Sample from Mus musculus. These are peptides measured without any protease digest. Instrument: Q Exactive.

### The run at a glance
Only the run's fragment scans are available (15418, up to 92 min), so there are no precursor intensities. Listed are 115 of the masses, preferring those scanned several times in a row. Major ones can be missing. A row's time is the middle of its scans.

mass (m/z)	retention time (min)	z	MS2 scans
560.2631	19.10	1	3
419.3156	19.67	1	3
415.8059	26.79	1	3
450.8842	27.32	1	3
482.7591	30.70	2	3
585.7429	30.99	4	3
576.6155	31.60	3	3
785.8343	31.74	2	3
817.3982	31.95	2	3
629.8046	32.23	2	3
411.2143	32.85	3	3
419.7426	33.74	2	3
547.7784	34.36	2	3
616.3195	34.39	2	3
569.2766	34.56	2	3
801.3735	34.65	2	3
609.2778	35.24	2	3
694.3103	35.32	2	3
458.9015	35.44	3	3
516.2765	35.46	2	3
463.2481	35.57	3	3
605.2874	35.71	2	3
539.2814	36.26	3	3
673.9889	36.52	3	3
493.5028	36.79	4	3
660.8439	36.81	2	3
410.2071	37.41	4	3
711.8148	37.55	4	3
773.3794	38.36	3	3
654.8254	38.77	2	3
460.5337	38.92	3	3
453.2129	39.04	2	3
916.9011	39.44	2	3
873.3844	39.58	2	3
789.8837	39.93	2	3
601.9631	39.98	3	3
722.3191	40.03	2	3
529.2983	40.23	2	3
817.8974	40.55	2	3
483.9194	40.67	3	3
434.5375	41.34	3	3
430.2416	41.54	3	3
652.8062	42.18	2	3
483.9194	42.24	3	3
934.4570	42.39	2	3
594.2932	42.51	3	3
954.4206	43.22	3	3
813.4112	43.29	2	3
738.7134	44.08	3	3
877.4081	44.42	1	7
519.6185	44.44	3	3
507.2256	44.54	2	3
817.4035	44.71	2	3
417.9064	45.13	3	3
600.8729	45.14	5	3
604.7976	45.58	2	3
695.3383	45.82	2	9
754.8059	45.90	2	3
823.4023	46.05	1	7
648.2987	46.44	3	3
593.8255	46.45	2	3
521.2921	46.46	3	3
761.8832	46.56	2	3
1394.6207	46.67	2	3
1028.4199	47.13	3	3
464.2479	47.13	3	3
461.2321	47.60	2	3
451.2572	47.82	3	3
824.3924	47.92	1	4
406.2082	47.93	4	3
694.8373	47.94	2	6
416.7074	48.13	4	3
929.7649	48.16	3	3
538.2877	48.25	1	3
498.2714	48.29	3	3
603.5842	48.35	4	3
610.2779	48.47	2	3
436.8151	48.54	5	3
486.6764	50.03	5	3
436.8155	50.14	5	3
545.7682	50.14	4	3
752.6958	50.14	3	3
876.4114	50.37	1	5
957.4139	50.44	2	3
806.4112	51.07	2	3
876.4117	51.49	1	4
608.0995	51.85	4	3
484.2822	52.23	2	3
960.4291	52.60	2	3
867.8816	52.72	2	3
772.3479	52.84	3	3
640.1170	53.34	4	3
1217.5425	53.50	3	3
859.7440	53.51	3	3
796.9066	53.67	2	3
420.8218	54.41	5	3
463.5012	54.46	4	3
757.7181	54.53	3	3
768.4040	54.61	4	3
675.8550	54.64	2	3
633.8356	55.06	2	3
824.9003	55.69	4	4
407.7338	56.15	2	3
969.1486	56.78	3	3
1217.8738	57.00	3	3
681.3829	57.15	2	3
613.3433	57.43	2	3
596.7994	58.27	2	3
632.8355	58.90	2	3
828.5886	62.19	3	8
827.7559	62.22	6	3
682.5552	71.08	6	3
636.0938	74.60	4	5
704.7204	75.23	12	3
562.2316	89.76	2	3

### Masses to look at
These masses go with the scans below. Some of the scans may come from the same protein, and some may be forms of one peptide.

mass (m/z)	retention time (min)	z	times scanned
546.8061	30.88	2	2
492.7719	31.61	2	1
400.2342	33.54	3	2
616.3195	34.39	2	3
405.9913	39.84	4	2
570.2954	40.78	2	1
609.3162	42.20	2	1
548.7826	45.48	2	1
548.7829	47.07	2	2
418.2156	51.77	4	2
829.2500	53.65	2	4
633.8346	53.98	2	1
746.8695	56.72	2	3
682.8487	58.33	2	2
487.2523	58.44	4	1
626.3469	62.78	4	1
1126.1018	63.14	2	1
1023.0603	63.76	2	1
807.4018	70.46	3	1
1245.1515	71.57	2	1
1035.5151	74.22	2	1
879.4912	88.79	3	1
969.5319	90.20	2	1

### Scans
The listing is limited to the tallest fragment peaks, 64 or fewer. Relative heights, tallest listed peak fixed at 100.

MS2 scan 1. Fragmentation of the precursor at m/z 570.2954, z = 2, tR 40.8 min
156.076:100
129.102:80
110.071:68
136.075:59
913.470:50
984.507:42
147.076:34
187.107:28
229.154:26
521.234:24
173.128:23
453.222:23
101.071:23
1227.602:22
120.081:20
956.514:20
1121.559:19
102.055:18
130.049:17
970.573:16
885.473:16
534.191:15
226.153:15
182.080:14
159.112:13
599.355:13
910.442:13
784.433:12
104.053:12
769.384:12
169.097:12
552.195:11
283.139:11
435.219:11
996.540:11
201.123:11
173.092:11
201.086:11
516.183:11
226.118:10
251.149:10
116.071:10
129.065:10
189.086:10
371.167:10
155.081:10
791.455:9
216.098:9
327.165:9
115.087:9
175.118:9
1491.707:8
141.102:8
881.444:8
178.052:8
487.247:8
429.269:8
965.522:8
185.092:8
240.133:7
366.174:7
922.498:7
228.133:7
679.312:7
Assignment: RSLLEGQEAH
Estimated confidence: probable, 90%
Protein: Keratin, type I cytoskeletal 19 (Krt19, P19001) (or a close relative)
Labelled peaks: 156.076 y1 | 599.355 b5 | 784.433 b7 | 913.470 b8 | 984.507 b9 | 885.473 a8 | 956.514 a9 | 101.071 imm. Q | 102.055 imm. E | 110.071 imm. H

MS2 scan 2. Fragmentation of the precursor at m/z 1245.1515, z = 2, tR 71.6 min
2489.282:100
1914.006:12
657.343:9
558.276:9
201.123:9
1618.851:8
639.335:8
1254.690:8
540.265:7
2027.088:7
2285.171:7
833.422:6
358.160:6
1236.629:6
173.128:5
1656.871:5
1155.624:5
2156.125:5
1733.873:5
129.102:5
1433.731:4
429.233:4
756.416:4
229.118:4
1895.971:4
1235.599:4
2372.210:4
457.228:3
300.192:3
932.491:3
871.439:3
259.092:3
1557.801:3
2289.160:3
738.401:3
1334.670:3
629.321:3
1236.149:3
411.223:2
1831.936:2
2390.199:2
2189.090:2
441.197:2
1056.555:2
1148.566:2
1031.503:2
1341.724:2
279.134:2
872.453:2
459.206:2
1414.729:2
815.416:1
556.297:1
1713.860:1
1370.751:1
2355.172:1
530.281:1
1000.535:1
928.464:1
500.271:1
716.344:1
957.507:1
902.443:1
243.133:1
Assignment: TVVEEVVDGKVVSSEVKEIEESV
Estimated confidence: secure, 99%
Protein: Keratin, type I cytoskeletal 20 (Krt20, Q9D312) (or a close relative)
Labelled peaks: 833.422 y7 | 932.491 y8 | 1148.566 y10 | 1235.599 y11 | 1334.670 y12 | 1433.731 y13 | 1618.851 y15 | 1733.873 y16 | 2289.160 y21 | 201.123 b2 | 300.192 b3 | 429.233 b4 | 558.276 b5 | 657.343 b6 | 756.416 b7 | 871.439 b8 | 928.464 b9 | 1056.555 b10 | 1155.624 b11 | 1254.690 b12 | 1341.724 b13 | 1557.801 b15 | 1656.871 b16 | 1914.006 b18 | 957.507 b18^2 | 2027.088 b19 | 2156.125 b20 | 2285.171 b21 | 2372.210 b22 | 815.416 y7-18 | 411.223 b4-18 | 540.265 b5-18 | 639.335 b6-18 | 738.401 b7-18 | 2355.172 b22-17 | 173.128 a2 | 530.281 a5 | 1236.149 precursor-18^2 | 1236.629 precursor-17^2 | 2489.282 precursor | 229.118 internal-VE | 243.133 internal-EI | 259.092 internal-EE | 358.160 internal-VEE | 457.228 internal-VVEE | 459.206 internal-IEES | 500.271 internal-KEIE

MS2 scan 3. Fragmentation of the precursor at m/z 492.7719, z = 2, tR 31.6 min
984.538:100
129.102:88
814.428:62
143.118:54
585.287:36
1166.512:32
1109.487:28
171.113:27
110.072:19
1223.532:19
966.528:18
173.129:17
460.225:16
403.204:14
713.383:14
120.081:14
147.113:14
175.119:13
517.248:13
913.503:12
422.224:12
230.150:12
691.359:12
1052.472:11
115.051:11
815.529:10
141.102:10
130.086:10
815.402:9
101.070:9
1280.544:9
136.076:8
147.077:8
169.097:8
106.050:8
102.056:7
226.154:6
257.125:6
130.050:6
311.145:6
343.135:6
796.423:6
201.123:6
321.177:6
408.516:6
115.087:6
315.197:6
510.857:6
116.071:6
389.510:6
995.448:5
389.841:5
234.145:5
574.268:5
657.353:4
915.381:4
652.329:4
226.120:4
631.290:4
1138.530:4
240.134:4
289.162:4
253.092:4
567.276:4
Assignment: AVTKYTSSK
Estimated confidence: secure, 99%
Protein: Histone H2B type 1-C/E/G (H2bc4, Q6ZWY9) (or a close relative)
Labelled peaks: 147.113 y1 | 234.145 y2 | 321.177 y3 | 422.224 y4 | 585.287 y5 | 713.383 y6 | 814.428 y7 | 913.503 y8 | 171.113 b2 | 129.102 y1-18 | 130.086 y1-17 | 567.276 y5-18 | 796.423 y7-18 | 143.118 a2 | 984.538 precursor | 136.076 imm. Y

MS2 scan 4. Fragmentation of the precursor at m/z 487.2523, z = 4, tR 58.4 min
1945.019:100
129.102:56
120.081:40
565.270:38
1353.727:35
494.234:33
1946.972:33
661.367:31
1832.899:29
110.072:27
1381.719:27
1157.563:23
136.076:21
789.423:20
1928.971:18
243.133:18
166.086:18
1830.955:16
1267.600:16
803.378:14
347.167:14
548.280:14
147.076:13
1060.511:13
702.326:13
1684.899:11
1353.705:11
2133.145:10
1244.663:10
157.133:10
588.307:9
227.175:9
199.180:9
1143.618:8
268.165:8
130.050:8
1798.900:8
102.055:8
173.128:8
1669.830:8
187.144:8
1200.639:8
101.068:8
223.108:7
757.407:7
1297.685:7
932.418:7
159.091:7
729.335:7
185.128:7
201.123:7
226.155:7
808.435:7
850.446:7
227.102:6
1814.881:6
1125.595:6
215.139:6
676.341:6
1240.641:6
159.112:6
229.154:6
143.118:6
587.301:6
Assignment: LYRIDQPKETHAFGRD
Estimated confidence: secure, 98%
Protein: Ester hydrolase C11orf54 homolog (Q91V76)
Labelled peaks: 347.167 y3 | 494.234 y4 | 565.270 y5 | 702.326 y6 | 803.378 y7 | 932.418 y8 | 1060.511 y9 | 1157.563 y10 | 1669.830 y14 | 1832.899 y15 | 661.367 b5 | 789.423 b6 | 1143.618 b9 | 1244.663 b10 | 1381.719 b11 | 1267.600 y11-18 | 1814.881 y15-18 | 1125.595 b9-18 | 1353.727 a11 | 226.155 internal-PK | 548.280 internal-YRID | 102.055 imm. E | 110.072 imm. H | 120.081 imm. F | 136.076 imm. Y

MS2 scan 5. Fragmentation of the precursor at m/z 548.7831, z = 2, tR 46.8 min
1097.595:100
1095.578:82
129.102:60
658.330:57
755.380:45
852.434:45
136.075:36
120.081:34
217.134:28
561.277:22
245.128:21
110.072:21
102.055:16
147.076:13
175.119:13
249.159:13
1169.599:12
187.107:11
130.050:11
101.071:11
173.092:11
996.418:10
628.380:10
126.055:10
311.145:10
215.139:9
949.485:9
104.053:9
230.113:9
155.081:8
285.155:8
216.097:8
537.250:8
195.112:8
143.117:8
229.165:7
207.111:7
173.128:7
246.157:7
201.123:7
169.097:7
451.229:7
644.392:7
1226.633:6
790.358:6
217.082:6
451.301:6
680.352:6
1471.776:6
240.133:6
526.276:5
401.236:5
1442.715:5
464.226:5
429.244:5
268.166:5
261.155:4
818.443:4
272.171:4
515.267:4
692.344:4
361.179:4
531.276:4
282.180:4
Assignment: FPPPPPPHGPG
Estimated confidence: secure, 99%
Protein: Submaxillary gland androgen-regulated protein 3A (Smr3a, Q61900)
Labelled peaks: 173.092 y2 | 230.113 y3 | 464.226 y5 | 561.277 y6 | 658.330 y7 | 755.380 y8 | 852.434 y9 | 949.485 y10 | 245.128 b2 | 155.081 y2-18 | 217.134 a2 | 526.276 internal-PPPPH | 110.072 imm. H | 120.081 imm. F

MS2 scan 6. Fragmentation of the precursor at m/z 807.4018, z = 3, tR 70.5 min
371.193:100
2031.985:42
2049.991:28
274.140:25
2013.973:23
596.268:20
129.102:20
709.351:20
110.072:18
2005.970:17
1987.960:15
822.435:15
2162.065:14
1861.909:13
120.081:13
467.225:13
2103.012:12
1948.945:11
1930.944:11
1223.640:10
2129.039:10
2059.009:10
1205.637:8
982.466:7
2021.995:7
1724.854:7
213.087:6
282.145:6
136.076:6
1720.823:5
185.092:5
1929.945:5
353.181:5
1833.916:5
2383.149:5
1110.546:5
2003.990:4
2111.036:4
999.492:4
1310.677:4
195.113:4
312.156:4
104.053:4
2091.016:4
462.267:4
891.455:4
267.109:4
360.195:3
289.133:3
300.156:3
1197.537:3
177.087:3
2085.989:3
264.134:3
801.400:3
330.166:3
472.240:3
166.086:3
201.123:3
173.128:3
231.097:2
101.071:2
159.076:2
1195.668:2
Assignment: (+42.01)-STVHEILC(+57.02)KLSLEGDHSTPPSA
Estimated confidence: probable, 90%
Protein: Annexin A2 (Anxa2, P07356)
Labelled peaks: 177.087 y2 | 274.140 y3 | 371.193 y4 | 472.240 y5 | 1197.537 y12 | 2091.016 y19 | 231.097 b2 | 330.166 b3 | 467.225 b4 | 596.268 b5 | 709.351 b6 | 822.435 b7 | 982.466 b8 | 1223.640 b10 | 1310.677 b11 | 1724.854 b15 | 1861.909 b16 | 1948.945 b17 | 2049.991 b18 | 159.076 y2-18 | 353.181 y4-18 | 213.087 b2-18 | 312.156 b3-18 | 1205.637 b10-18 | 1930.944 b17-18 | 2031.985 b18-18 | 2129.039 b19-18 | 1833.916 a16 | 2021.995 a18 | 801.400 precursor-18^3 | 173.128 internal-TV-28 | 185.092 internal-PS | 195.113 internal-PP | 201.123 internal-TV | 264.134 internal-PPS-18 | 267.109 internal-HE | 282.145 internal-PPS | 289.133 internal-C(+57.02)K | 300.156 internal-LEG | 110.072 imm. H

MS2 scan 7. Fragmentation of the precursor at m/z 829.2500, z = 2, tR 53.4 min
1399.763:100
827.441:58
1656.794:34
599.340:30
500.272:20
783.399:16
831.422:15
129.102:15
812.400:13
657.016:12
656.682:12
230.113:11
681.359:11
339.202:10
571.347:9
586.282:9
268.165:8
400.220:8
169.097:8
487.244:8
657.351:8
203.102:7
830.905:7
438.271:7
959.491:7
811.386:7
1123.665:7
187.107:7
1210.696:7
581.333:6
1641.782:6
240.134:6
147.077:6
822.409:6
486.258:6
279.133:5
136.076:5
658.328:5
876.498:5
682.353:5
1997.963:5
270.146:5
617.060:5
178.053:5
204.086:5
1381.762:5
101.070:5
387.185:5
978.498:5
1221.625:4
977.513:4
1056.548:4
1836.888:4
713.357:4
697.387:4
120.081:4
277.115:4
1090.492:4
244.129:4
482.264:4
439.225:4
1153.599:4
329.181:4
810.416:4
Assignment: unknown

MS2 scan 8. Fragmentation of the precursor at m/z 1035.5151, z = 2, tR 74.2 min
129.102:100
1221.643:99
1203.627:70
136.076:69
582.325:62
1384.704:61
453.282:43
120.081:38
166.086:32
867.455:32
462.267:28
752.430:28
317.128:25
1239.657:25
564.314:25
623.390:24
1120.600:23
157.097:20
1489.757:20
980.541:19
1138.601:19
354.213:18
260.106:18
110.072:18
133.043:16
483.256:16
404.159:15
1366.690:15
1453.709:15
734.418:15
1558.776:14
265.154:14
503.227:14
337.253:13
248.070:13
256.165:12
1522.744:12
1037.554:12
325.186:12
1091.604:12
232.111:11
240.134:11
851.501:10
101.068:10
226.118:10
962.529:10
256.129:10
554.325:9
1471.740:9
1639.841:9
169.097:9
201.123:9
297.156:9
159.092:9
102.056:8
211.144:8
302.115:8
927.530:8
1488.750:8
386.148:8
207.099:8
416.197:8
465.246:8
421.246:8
Assignment: (+42.01)-SKGPAVGIDLGTTYSC(+57.02)VGVF
Estimated confidence: secure, 99%
Protein: Heat shock cognate 71 kDa protein (Hspa8, P63017)
Labelled peaks: 166.086 y1 | 265.154 y2 | 421.246 y4 | 483.256 b5 | 582.325 b6 | 752.430 b8 | 867.455 b9 | 980.541 b10 | 1037.554 b11 | 1138.601 b12 | 1239.657 b13 | 1489.757 b15 | 240.134 b2-18 | 297.156 b3-18 | 465.246 b5-18 | 564.314 b6-18 | 734.418 b8-18 | 962.529 b10-18 | 1120.600 b12-18 | 1221.643 b13-18 | 1384.704 b14-18 | 1471.740 b15-18 | 102.056 a1 | 554.325 a6 | 129.102 internal-VG-28 | 157.097 internal-VG | 169.097 internal-PA | 226.118 internal-GPA | 232.111 internal-C(+57.02)V-28 | 248.070 internal-SC(+57.02) | 256.165 internal-VGV | 260.106 internal-C(+57.02)V | 317.128 internal-C(+57.02)VG | 325.186 internal-GPAV | 354.213 internal-KGPA | 404.159 internal-SC(+57.02)VG | 416.197 internal-C(+57.02)VGV | 120.081 imm. F | 133.043 imm. C(cam) | 136.076 imm. Y

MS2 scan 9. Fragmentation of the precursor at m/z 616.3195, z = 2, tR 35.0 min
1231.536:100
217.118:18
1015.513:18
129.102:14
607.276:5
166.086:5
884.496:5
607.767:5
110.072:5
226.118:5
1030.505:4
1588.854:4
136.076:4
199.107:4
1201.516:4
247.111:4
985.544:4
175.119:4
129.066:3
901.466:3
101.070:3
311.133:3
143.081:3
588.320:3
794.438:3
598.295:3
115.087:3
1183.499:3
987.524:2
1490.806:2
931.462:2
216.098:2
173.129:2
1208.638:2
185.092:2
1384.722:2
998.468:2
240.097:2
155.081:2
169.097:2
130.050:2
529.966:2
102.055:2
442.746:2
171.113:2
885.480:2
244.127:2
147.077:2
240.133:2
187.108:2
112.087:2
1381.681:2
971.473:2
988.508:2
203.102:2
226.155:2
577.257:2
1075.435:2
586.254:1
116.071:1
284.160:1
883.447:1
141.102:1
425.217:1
Assignment: LSRLESGGTNPT
Estimated confidence: uncertain, 60%
Protein: Protein phosphatase 1 regulatory subunit 12B (Ppp1r12b, Q8BG95), if the peptide is right
Labelled peaks: 217.118 y2 | 901.466 b9 | 1015.513 b10 | 102.055 y1-18 | 199.107 y2-18 | 883.447 b9-18 | 173.129 a2 | 987.524 a10 | 112.087 imm. R-17

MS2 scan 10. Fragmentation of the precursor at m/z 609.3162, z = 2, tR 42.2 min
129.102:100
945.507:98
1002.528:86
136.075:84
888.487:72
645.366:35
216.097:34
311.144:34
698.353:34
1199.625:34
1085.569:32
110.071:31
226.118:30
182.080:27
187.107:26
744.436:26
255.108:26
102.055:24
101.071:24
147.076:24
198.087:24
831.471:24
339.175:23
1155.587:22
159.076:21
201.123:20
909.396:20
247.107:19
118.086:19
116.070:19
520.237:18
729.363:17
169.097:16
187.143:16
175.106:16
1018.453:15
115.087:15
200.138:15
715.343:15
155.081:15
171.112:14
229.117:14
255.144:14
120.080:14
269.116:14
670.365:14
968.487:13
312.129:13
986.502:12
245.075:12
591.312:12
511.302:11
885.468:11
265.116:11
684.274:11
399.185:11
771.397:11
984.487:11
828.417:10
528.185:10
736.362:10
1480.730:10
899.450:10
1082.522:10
Assignment: GGTGGGSVRIGSGGV
Estimated confidence: secure, 99%
Protein: Keratin, type I cytoskeletal 19 (Krt19, P19001) (or a close relative)
Labelled peaks: 118.086 y1 | 175.106 y2 | 645.366 y7 | 744.436 y8 | 831.471 y9 | 888.487 y10 | 945.507 y11 | 1002.528 y12 | 216.097 b3 | 729.363 b9 | 986.502 b12 | 1085.569 y13-18 | 198.087 b3-18 | 255.108 b4-18 | 312.129 b5-18 | 968.487 b12-18 | 1082.522 b14-18

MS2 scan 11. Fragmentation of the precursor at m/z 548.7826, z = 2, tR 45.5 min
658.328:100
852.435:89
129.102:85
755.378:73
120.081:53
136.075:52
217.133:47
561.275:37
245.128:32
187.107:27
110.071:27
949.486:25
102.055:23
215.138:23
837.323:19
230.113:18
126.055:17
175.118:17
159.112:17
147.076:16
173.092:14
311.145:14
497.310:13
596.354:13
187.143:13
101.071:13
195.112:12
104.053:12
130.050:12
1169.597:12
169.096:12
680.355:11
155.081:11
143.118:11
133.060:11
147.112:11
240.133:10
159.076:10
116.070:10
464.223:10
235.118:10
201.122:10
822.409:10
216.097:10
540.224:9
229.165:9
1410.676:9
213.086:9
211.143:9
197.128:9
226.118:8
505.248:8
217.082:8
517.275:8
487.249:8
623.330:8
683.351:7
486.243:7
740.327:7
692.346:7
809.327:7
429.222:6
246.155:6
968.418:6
The same precursor as scan 5. The peaks in common include scan 5's y2, y3, y5, y6, y7, y8, y9 and y10.
Assignment: FPPPPPPHGPG
Estimated confidence: secure, 99%
Protein: Submaxillary gland androgen-regulated protein 3A (Smr3a, Q61900)
Labelled peaks: 173.092 y2 | 230.113 y3 | 464.223 y5 | 561.275 y6 | 658.328 y7 | 755.378 y8 | 852.435 y9 | 949.486 y10 | 245.128 b2 | 155.081 y2-18 | 217.133 a2 | 195.112 internal-PP | 235.118 internal-PH | 429.222 internal-PPPH | 486.243 internal-PPPHG | 623.330 internal-PPPPPH | 110.071 imm. H | 120.081 imm. F

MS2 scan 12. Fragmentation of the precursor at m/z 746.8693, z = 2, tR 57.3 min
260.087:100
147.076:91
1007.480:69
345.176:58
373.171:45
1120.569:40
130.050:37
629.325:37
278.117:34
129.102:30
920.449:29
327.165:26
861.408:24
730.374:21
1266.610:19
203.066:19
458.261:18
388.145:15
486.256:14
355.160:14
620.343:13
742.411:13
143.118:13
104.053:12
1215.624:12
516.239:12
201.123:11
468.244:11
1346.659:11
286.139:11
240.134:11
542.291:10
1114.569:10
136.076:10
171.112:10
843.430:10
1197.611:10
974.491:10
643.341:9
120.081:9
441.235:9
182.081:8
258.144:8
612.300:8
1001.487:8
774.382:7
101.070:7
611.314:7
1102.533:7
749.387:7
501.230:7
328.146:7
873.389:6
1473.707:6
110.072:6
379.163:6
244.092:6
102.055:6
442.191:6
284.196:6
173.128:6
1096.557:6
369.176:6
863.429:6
Assignment: SDGLLSGNEKITMQ
Estimated confidence: secure, 99%
Protein: Keratin, type I cytoskeletal 19 (Krt19, P19001) (or a close relative)
Labelled peaks: 147.076 y1 | 278.117 y2 | 379.163 y3 | 620.343 y5 | 749.387 y6 | 863.429 y7 | 920.449 y8 | 1007.480 y9 | 1120.569 y10 | 203.066 b2 | 260.087 b3 | 373.171 b4 | 486.256 b5 | 873.389 b9 | 1001.487 b10 | 1114.569 b11 | 1215.624 b12 | 1346.659 b13 | 130.050 y1-17 | 355.160 b4-18 | 468.244 b5-18 | 612.300 b7-18 | 1096.557 b11-18 | 1197.611 b12-18 | 345.176 a4 | 458.261 a5 | 143.118 internal-GL-28 | 171.112 internal-GL | 173.128 internal-LS-28 | 201.123 internal-LS | 240.134 internal-EK-18 | 244.092 internal-NE | 258.144 internal-EK | 284.196 internal-GLL | 286.139 internal-DGL | 388.145 internal-SGNE | 101.070 imm. Q | 102.055 imm. E | 104.053 imm. M

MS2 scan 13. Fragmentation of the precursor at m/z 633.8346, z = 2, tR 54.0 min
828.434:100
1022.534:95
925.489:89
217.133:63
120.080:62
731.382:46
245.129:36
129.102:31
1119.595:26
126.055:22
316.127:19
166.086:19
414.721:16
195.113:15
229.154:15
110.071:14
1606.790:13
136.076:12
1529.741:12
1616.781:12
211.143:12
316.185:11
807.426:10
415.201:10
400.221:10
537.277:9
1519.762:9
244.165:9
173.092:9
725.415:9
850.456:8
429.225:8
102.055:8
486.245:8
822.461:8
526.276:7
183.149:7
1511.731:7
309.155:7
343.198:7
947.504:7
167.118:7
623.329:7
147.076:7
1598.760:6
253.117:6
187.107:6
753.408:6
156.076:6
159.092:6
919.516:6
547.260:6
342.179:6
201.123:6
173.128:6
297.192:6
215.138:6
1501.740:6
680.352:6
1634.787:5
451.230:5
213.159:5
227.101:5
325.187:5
Against scan 5, the neutral mass is about 170.10 Da heavier. The peaks in common include that scan's b2. Shifted by that mass: that scan's y2 to 343.198 (y4 here), y3 to 400.221 (y5 here), y6 to 731.382 (y8 here), y7 to 828.434 (y9 here), y8 to 925.489 (y10 here).
Assignment: FPPPPPPHGPGIG
Estimated confidence: secure, 99%
Protein: Submaxillary gland androgen-regulated protein 3A (Smr3a, Q61900)
Labelled peaks: 343.198 y4 | 400.221 y5 | 537.277 y6 | 731.382 y8 | 828.434 y9 | 414.721 y9^2 | 925.489 y10 | 1022.534 y11 | 1119.595 y12 | 245.129 b2 | 342.179 b3 | 325.187 y4-18 | 217.133 a2 | 167.118 internal-PP-28 | 195.113 internal-PP | 429.225 internal-PPPH | 486.245 internal-PPPHG | 526.276 internal-PPPPH | 623.329 internal-PPPPPH | 110.071 imm. H | 120.080 imm. F

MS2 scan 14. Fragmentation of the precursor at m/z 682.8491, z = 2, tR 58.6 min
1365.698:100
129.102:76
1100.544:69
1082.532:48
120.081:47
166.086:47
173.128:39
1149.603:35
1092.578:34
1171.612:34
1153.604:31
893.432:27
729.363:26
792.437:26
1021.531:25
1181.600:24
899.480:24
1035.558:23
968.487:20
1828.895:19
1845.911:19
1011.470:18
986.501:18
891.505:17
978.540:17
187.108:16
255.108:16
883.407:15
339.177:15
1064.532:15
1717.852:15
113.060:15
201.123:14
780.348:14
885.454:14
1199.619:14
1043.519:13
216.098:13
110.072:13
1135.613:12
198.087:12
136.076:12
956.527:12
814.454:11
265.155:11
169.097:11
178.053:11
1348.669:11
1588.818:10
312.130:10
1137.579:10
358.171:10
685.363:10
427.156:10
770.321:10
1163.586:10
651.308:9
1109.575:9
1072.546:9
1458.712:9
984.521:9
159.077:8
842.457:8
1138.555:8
Relative to scan 10, this peptide measures about 147.07 Da heavier. Shared peaks include scan 10's b3, b9 and b12. Moved by the same mass: scan 10's y1 to 265.155 (y2 here), y7 to 792.437 (y8 here), y8 to 891.505 (y9 here), y9 to 978.540 (y10 here), y10 to 1035.558 (y11 here).
Assignment: GGTGGGSVRIGSGGVF
Estimated confidence: secure, 99%
Protein: Keratin, type I cytoskeletal 19 (Krt19, P19001) (or a close relative)
Labelled peaks: 166.086 y1 | 265.155 y2 | 792.437 y8 | 891.505 y9 | 978.540 y10 | 1035.558 y11 | 1092.578 y12 | 1149.603 y13 | 216.098 b3 | 729.363 b9 | 986.501 b12 | 1043.519 b13 | 1100.544 b14 | 1199.619 b15 | 198.087 b3-18 | 255.108 b4-18 | 312.130 b5-18 | 968.487 b12-18 | 1082.532 b14-18 | 1181.600 b15-18 | 1072.546 a14 | 1171.612 a15 | 159.077 internal-GT | 169.097 internal-SV-18 | 187.108 internal-SV | 120.081 imm. F

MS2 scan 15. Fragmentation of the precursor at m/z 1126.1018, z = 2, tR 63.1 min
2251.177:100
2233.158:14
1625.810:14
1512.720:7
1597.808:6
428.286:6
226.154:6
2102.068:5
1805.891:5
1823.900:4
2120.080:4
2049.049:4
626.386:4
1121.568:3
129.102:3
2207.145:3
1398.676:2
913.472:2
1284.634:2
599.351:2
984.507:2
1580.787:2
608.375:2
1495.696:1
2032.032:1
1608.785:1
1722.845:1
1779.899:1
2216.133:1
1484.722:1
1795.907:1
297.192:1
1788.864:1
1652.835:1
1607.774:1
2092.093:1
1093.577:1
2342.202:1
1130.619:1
Compared with scan 1, the neutral mass is about 1111.61 Da heavier. Recurring here: scan 1's b5, b8 and b9.
Assignment: RSLLEGQEAHYNNLPTPKAI
Estimated confidence: probable, 90%
Protein: Keratin, type I cytoskeletal 19 (Krt19, P19001) (or a close relative)
Labelled peaks: 428.286 y4 | 626.386 y6 | 1130.619 y10 | 1652.835 y15 | 599.351 b5 | 913.472 b8 | 984.507 b9 | 1121.568 b10 | 1284.634 b11 | 1398.676 b12 | 1512.720 b13 | 1625.810 b14 | 1722.845 b15 | 1823.900 b16 | 2049.049 b18 | 2120.080 b19 | 608.375 y6-18 | 1495.696 b13-17 | 1608.785 b14-17 | 1805.891 b16-18 | 2032.032 b18-17 | 2102.068 b19-18 | 1093.577 a10 | 1484.722 a13 | 1597.808 a14 | 1795.907 a16 | 2092.093 a19 | 2251.177 precursor | 297.192 internal-PKA

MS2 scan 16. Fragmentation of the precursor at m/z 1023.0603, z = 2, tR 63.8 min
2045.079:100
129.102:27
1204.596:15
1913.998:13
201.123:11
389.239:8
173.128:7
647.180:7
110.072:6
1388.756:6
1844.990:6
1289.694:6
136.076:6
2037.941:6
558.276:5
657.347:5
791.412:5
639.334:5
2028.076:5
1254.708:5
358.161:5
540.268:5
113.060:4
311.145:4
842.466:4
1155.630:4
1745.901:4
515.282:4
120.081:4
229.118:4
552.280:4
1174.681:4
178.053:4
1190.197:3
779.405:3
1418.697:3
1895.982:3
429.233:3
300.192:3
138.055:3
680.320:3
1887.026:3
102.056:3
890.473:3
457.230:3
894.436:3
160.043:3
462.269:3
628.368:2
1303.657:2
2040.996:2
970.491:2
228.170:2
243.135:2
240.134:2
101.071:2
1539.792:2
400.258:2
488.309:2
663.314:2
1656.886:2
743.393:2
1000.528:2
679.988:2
Relative to scan 2, the neutral mass is about 444.18 Da lighter. Shared peaks include that scan's b3, b4, b5, b6, b11, b12, b16 and b18. Moved by the same mass: scan 2's y7 to 389.239 (y3 here), y8 to 488.309 (y4 here), y11 to 791.412 (y7 here), y12 to 890.473 (y8 here), y15 to 1174.681 (y11 here).
Assignment: TVVEEVVDGKVVSSEVKEI
Estimated confidence: probable, 90%
Protein: Keratin, type I cytoskeletal 20 (Krt20, Q9D312) (or a close relative)
Labelled peaks: 389.239 y3 | 488.309 y4 | 791.412 y7 | 890.473 y8 | 1174.681 y11 | 1289.694 y12 | 1388.756 y13 | 1745.901 y16 | 1844.990 y17 | 201.123 b2 | 300.192 b3 | 429.233 b4 | 558.276 b5 | 657.347 b6 | 1155.630 b11 | 1254.708 b12 | 779.405 b15^2 | 1656.886 b16 | 1913.998 b18 | 243.135 y2-18 | 540.268 b5-18 | 639.334 b6-18 | 1539.792 b15-18 | 1895.982 b18-18 | 173.128 a2 | 358.161 internal-VEE | 457.230 internal-VVEE | 102.056 imm. E

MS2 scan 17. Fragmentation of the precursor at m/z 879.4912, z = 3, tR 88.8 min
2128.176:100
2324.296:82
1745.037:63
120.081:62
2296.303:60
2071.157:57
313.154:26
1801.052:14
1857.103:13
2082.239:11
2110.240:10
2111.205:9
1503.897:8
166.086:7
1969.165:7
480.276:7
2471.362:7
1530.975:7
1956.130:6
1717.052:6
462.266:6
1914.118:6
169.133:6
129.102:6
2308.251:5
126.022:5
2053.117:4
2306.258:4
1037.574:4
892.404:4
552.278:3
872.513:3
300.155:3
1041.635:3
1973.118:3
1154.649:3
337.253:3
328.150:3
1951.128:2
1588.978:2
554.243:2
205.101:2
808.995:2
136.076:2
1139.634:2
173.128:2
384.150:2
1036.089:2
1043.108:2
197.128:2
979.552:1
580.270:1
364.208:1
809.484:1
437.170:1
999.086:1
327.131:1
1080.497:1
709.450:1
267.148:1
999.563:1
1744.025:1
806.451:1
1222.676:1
Assignment: (+42.01)-GDLPGLVRLSIALRIQPNDGPVFF
Estimated confidence: probable, 90%
Protein: CB1 cannabinoid receptor-interacting protein 1 (Cnrip1, Q5M8N0)
Labelled peaks: 166.086 y1 | 313.154 y2 | 328.150 b3 | 1503.897 b14 | 808.995 b15^2 | 1745.037 b16 | 1956.130 b18 | 2071.157 b19 | 1036.089 b19^2 | 2128.176 b20 | 2324.296 b22 | 2471.362 b23 | 300.155 a3 | 1717.052 a16 | 2296.303 a22 | 169.133 internal-PV-28 | 197.128 internal-PV | 327.131 internal-PND | 384.150 internal-PNDG | 580.270 internal-PNDGPV | 120.081 imm. F

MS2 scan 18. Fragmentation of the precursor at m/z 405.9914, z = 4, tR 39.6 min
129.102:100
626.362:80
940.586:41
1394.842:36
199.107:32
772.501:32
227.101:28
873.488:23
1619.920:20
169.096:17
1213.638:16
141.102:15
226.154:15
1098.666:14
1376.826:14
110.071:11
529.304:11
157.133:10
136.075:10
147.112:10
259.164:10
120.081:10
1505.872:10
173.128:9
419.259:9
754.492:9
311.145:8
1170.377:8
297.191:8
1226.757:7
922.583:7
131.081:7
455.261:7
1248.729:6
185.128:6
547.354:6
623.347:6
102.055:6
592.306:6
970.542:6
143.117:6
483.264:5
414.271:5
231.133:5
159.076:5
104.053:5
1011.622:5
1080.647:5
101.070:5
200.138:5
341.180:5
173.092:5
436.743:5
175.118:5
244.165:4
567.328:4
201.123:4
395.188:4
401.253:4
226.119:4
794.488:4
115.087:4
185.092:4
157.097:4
Assignment: PEPAKSAPAPKKGSKK
Estimated confidence: secure, 99%
Protein: Histone H2B type 1-C/E/G (H2bc4, Q6ZWY9) (or a close relative)
Labelled peaks: 147.112 y1 | 419.259 y4 | 547.354 y5 | 772.501 y7 | 940.586 y9 | 1011.622 y10 | 1098.666 y11 | 1226.757 y12 | 1394.842 y14 | 227.101 b2 | 395.188 b4 | 341.180 b7^2 | 129.102 y1-18 | 401.253 y4-18 | 754.492 y7-18 | 922.583 y9-18 | 1080.647 y11-18 | 1376.826 y14-18 | 1505.872 y15-18 | 592.306 b6-18 | 199.107 a2 | 297.191 internal-PAK | 455.261 internal-PAKSA | 102.055 imm. E

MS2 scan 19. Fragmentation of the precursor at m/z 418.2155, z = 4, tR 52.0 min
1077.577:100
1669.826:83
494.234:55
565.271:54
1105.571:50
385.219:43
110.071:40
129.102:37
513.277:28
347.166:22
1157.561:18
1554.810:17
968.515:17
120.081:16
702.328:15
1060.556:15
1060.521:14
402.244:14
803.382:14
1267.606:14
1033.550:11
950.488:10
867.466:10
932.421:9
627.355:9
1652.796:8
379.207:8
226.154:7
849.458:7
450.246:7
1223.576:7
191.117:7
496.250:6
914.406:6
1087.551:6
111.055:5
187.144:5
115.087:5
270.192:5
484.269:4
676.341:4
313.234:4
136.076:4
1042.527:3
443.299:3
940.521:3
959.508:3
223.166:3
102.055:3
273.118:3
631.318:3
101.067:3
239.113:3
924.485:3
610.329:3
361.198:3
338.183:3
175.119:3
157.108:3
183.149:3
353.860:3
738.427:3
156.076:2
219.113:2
Compared with scan 4, this peptide measures about 276.15 Da lighter. Recurring here: scan 4's y3, y4, y5, y6, y7, y8, y9 and y10. Moved by the same mass: that scan's b5 to 385.219 (b3 here), b6 to 513.277 (b4 here), b9 to 867.466 (b7 here), b10 to 968.515 (b8 here), b11 to 1105.571 (b9 here).
Assignment: RIDQPKETHAFGRD
Estimated confidence: secure, 99%
Protein: Ester hydrolase C11orf54 homolog (Q91V76)
Labelled peaks: 347.166 y3 | 494.234 y4 | 565.271 y5 | 702.328 y6 | 803.382 y7 | 932.421 y8 | 1060.521 y9 | 1157.561 y10 | 270.192 b2 | 385.219 b3 | 513.277 b4 | 610.329 b5 | 738.427 b6 | 867.466 b7 | 968.515 b8 | 1105.571 b9 | 273.118 y2-17 | 914.406 y8-18 | 1267.606 y11-18 | 496.250 b4-17 | 849.458 b7-18 | 940.521 a8 | 1077.577 a9 | 1669.826 precursor | 191.117 internal-AF-28 | 219.113 internal-AF | 226.154 internal-PK | 239.113 internal-TH | 361.198 internal-FGR | 102.055 imm. E | 110.071 imm. H | 120.081 imm. F

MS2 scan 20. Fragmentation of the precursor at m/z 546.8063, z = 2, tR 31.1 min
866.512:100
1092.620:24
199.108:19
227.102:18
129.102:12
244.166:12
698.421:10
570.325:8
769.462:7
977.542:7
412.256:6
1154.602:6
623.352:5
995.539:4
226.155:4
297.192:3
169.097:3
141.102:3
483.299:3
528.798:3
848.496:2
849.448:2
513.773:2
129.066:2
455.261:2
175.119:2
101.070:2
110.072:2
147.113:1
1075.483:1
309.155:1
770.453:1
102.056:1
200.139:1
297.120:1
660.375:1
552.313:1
Compared with scan 18, the neutral mass is about 528.34 Da lighter. Shared peaks include scan 18's b2 and y1. Moved by the same mass: scan 18's y7 to 244.166 (y2 here), y9 to 412.256 (y4 here), y11 to 570.325 (y6 here), y12 to 698.421 (y7 here), y14 to 866.512 (y9 here).
Assignment: PEPAKSAPAPK
Estimated confidence: secure, 99%
Protein: Histone H2B type 1-C/E/G (H2bc4, Q6ZWY9) (or a close relative)
Labelled peaks: 147.113 y1 | 244.166 y2 | 412.256 y4 | 483.299 y5 | 570.325 y6 | 698.421 y7 | 769.462 y8 | 866.512 y9 | 227.102 b2 | 849.448 b9 | 129.102 y1-18 | 226.155 y2-18 | 297.192 y3-18 | 552.313 y6-18 | 848.496 y9-18 | 977.542 y10-18 | 199.108 a2 | 141.102 internal-PA-28 | 169.097 internal-PA | 200.139 internal-AK | 455.261 internal-PAKSA | 102.056 imm. E

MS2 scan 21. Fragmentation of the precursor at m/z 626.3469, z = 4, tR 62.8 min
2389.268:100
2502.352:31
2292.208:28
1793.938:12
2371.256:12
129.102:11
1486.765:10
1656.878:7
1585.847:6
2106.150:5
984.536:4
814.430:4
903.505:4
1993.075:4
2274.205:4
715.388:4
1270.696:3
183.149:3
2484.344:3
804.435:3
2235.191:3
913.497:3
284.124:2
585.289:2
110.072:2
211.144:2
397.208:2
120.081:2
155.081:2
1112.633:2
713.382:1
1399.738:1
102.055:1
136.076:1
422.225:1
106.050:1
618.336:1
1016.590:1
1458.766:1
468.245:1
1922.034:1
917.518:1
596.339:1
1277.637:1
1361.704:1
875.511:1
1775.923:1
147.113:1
Against scan 3, this peptide measures about 1517.83 Da heavier. Recurring here: that scan's y1, y4, y5, y6, y7 and y8.
Assignment: LPGELAKHAVSEGTKAVTKYTSSK
Estimated confidence: secure, 99%
Protein: Histone H2B type 1-C/E/G (H2bc4, Q6ZWY9) (or a close relative)
Labelled peaks: 147.113 y1 | 422.225 y4 | 585.289 y5 | 713.382 y6 | 814.430 y7 | 913.497 y8 | 984.536 y9 | 1112.633 y10 | 1270.696 y12 | 1399.738 y13 | 1486.765 y14 | 1585.847 y15 | 1656.878 y16 | 1793.938 y17 | 1922.034 y18 | 1993.075 y19 | 2106.150 y20 | 2235.191 y21 | 2292.208 y22 | 2389.268 y23 | 211.144 b2 | 397.208 b4 | 917.518 b9 | 1016.590 b10 | 129.102 y1-18 | 1775.923 y17-18 | 2274.205 y22-18 | 2371.256 y23-18 | 183.149 a2 | 2502.352 precursor | 155.081 internal-PG | 284.124 internal-PGE | 468.245 internal-PGELA | 596.339 internal-PGELAK | 102.055 imm. E | 110.072 imm. H | 136.076 imm. Y

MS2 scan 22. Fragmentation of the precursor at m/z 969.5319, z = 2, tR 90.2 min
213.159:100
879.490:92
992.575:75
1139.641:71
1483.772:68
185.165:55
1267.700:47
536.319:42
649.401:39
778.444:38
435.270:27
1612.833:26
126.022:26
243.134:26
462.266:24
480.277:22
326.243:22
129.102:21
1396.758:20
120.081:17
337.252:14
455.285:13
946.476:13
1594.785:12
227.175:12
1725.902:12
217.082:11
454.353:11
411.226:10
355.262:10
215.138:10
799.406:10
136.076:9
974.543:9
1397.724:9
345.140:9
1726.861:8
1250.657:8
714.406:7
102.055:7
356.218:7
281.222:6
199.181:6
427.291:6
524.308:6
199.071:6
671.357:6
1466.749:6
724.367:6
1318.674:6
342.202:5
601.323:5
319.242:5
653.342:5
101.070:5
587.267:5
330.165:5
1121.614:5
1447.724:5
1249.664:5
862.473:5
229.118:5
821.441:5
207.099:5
Assignment: VLLESEQFLTELTRLF
Estimated confidence: secure, 99%
Protein: Signal recognition particle 14 kDa protein (Srp14, P16254)
Labelled peaks: 435.270 y3 | 536.319 y4 | 649.401 y5 | 778.444 y6 | 879.490 y7 | 992.575 y8 | 1139.641 y9 | 1267.700 y10 | 1483.772 y12 | 1725.902 y14 | 213.159 b2 | 326.243 b3 | 455.285 b4 | 671.357 b6 | 946.476 b8 | 1466.749 y12-17 | 524.308 b5-18 | 653.342 b6-18 | 821.441 b14-18^2 | 185.165 a2 | 427.291 a4 | 199.071 internal-ES-18 | 199.181 internal-LL-28 | 215.138 internal-LT | 217.082 internal-ES | 227.175 internal-LL | 243.134 internal-LE | 330.165 internal-LES | 345.140 internal-SEQ | 356.218 internal-LLE | 101.070 imm. Q | 102.055 imm. E | 120.081 imm. F

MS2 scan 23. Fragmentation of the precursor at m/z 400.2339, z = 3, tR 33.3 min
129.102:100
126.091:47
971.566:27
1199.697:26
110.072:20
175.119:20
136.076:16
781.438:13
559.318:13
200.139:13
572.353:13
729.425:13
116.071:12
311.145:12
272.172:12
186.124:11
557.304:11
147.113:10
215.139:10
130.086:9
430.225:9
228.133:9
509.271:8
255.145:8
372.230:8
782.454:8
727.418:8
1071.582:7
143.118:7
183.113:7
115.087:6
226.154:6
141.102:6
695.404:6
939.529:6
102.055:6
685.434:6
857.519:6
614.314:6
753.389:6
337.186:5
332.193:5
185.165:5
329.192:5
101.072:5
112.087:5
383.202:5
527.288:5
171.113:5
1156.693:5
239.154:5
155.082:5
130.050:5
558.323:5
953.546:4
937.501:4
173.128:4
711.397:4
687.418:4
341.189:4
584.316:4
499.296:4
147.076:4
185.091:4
Assignment: no confident match

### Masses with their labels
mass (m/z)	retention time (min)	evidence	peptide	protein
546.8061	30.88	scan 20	PEPAKSAPAPK	H2bc4 (or a close relative)
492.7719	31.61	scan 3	AVTKYTSSK	H2bc4 (or a close relative)
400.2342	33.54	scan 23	unlabelled	-
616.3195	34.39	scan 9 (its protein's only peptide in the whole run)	LSRLESGGTNPT (uncertain)	Ppp1r12b, if the peptide is right (rests on one peptide)
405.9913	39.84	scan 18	PEPAKSAPAPKKGSKK	H2bc4 (or a close relative)
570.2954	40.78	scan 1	RSLLEGQEAH	Krt19 (or a close relative)
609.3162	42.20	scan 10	GGTGGGSVRIGSGGV	Krt19 (or a close relative)
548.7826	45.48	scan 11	FPPPPPPHGPG	Smr3a
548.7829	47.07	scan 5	FPPPPPPHGPG	Smr3a
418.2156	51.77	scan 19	RIDQPKETHAFGRD	Ester hydrolase C11orf54 homolog (Q91V76)
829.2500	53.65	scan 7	unlabelled	-
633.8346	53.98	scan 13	FPPPPPPHGPGIG	Smr3a
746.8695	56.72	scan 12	SDGLLSGNEKITMQ	Krt19 (or a close relative)
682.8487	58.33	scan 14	GGTGGGSVRIGSGGVF	Krt19 (or a close relative)
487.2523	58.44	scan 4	LYRIDQPKETHAFGRD	Ester hydrolase C11orf54 homolog (Q91V76)
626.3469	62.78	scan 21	LPGELAKHAVSEGTKAVTKYTSSK	H2bc4 (or a close relative)
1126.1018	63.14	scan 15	RSLLEGQEAHYNNLPTPKAI	Krt19 (or a close relative)
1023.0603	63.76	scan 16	TVVEEVVDGKVVSSEVKEI	Krt20 (or a close relative)
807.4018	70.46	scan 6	(+42.01)-STVHEILC(+57.02)KLSLEGDHSTPPSA	Anxa2
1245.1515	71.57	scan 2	TVVEEVVDGKVVSSEVKEIEESV	Krt20 (or a close relative)
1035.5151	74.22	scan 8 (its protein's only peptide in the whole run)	(+42.01)-SKGPAVGIDLGTTYSC(+57.02)VGVF	Hspa8 (rests on one peptide)
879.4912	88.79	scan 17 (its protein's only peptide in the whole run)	(+42.01)-GDLPGLVRLSIALRIQPNDGPVFF	Cnrip1 (rests on one peptide)
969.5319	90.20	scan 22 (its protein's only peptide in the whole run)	VLLESEQFLTELTRLF	Srp14 (rests on one peptide)

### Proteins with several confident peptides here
- Scans 1, 10, 12, 14 and 15: 5 peptides of Keratin, type I cytoskeletal 19 (Krt19, P19001). These scans cover residues 16-31, 75-88 and 384-403 of its 403 residues.
- Scans 2 and 16: 2 peptides of Keratin, type I cytoskeletal 20 (Krt20, Q9D312). These scans cover residues 409-431 of its 431 residues.
- Scans 3, 18, 20 and 21: 4 peptides of Histone H2B type 1-C/E/G (H2bc4, Q6ZWY9). These scans cover residues 2-17 and 103-126 of its 126 residues. Each could also come from a close relative.
- Scans 4 and 19: 2 peptides of Ester hydrolase C11orf54 homolog (Q91V76). These scans cover residues 300-315 of its 315 residues.
- Scans 5, 11 and 13: 2 peptides of Submaxillary gland androgen-regulated protein 3A (Smr3a, Q61900). These scans cover residues 35-47 of its 147 residues.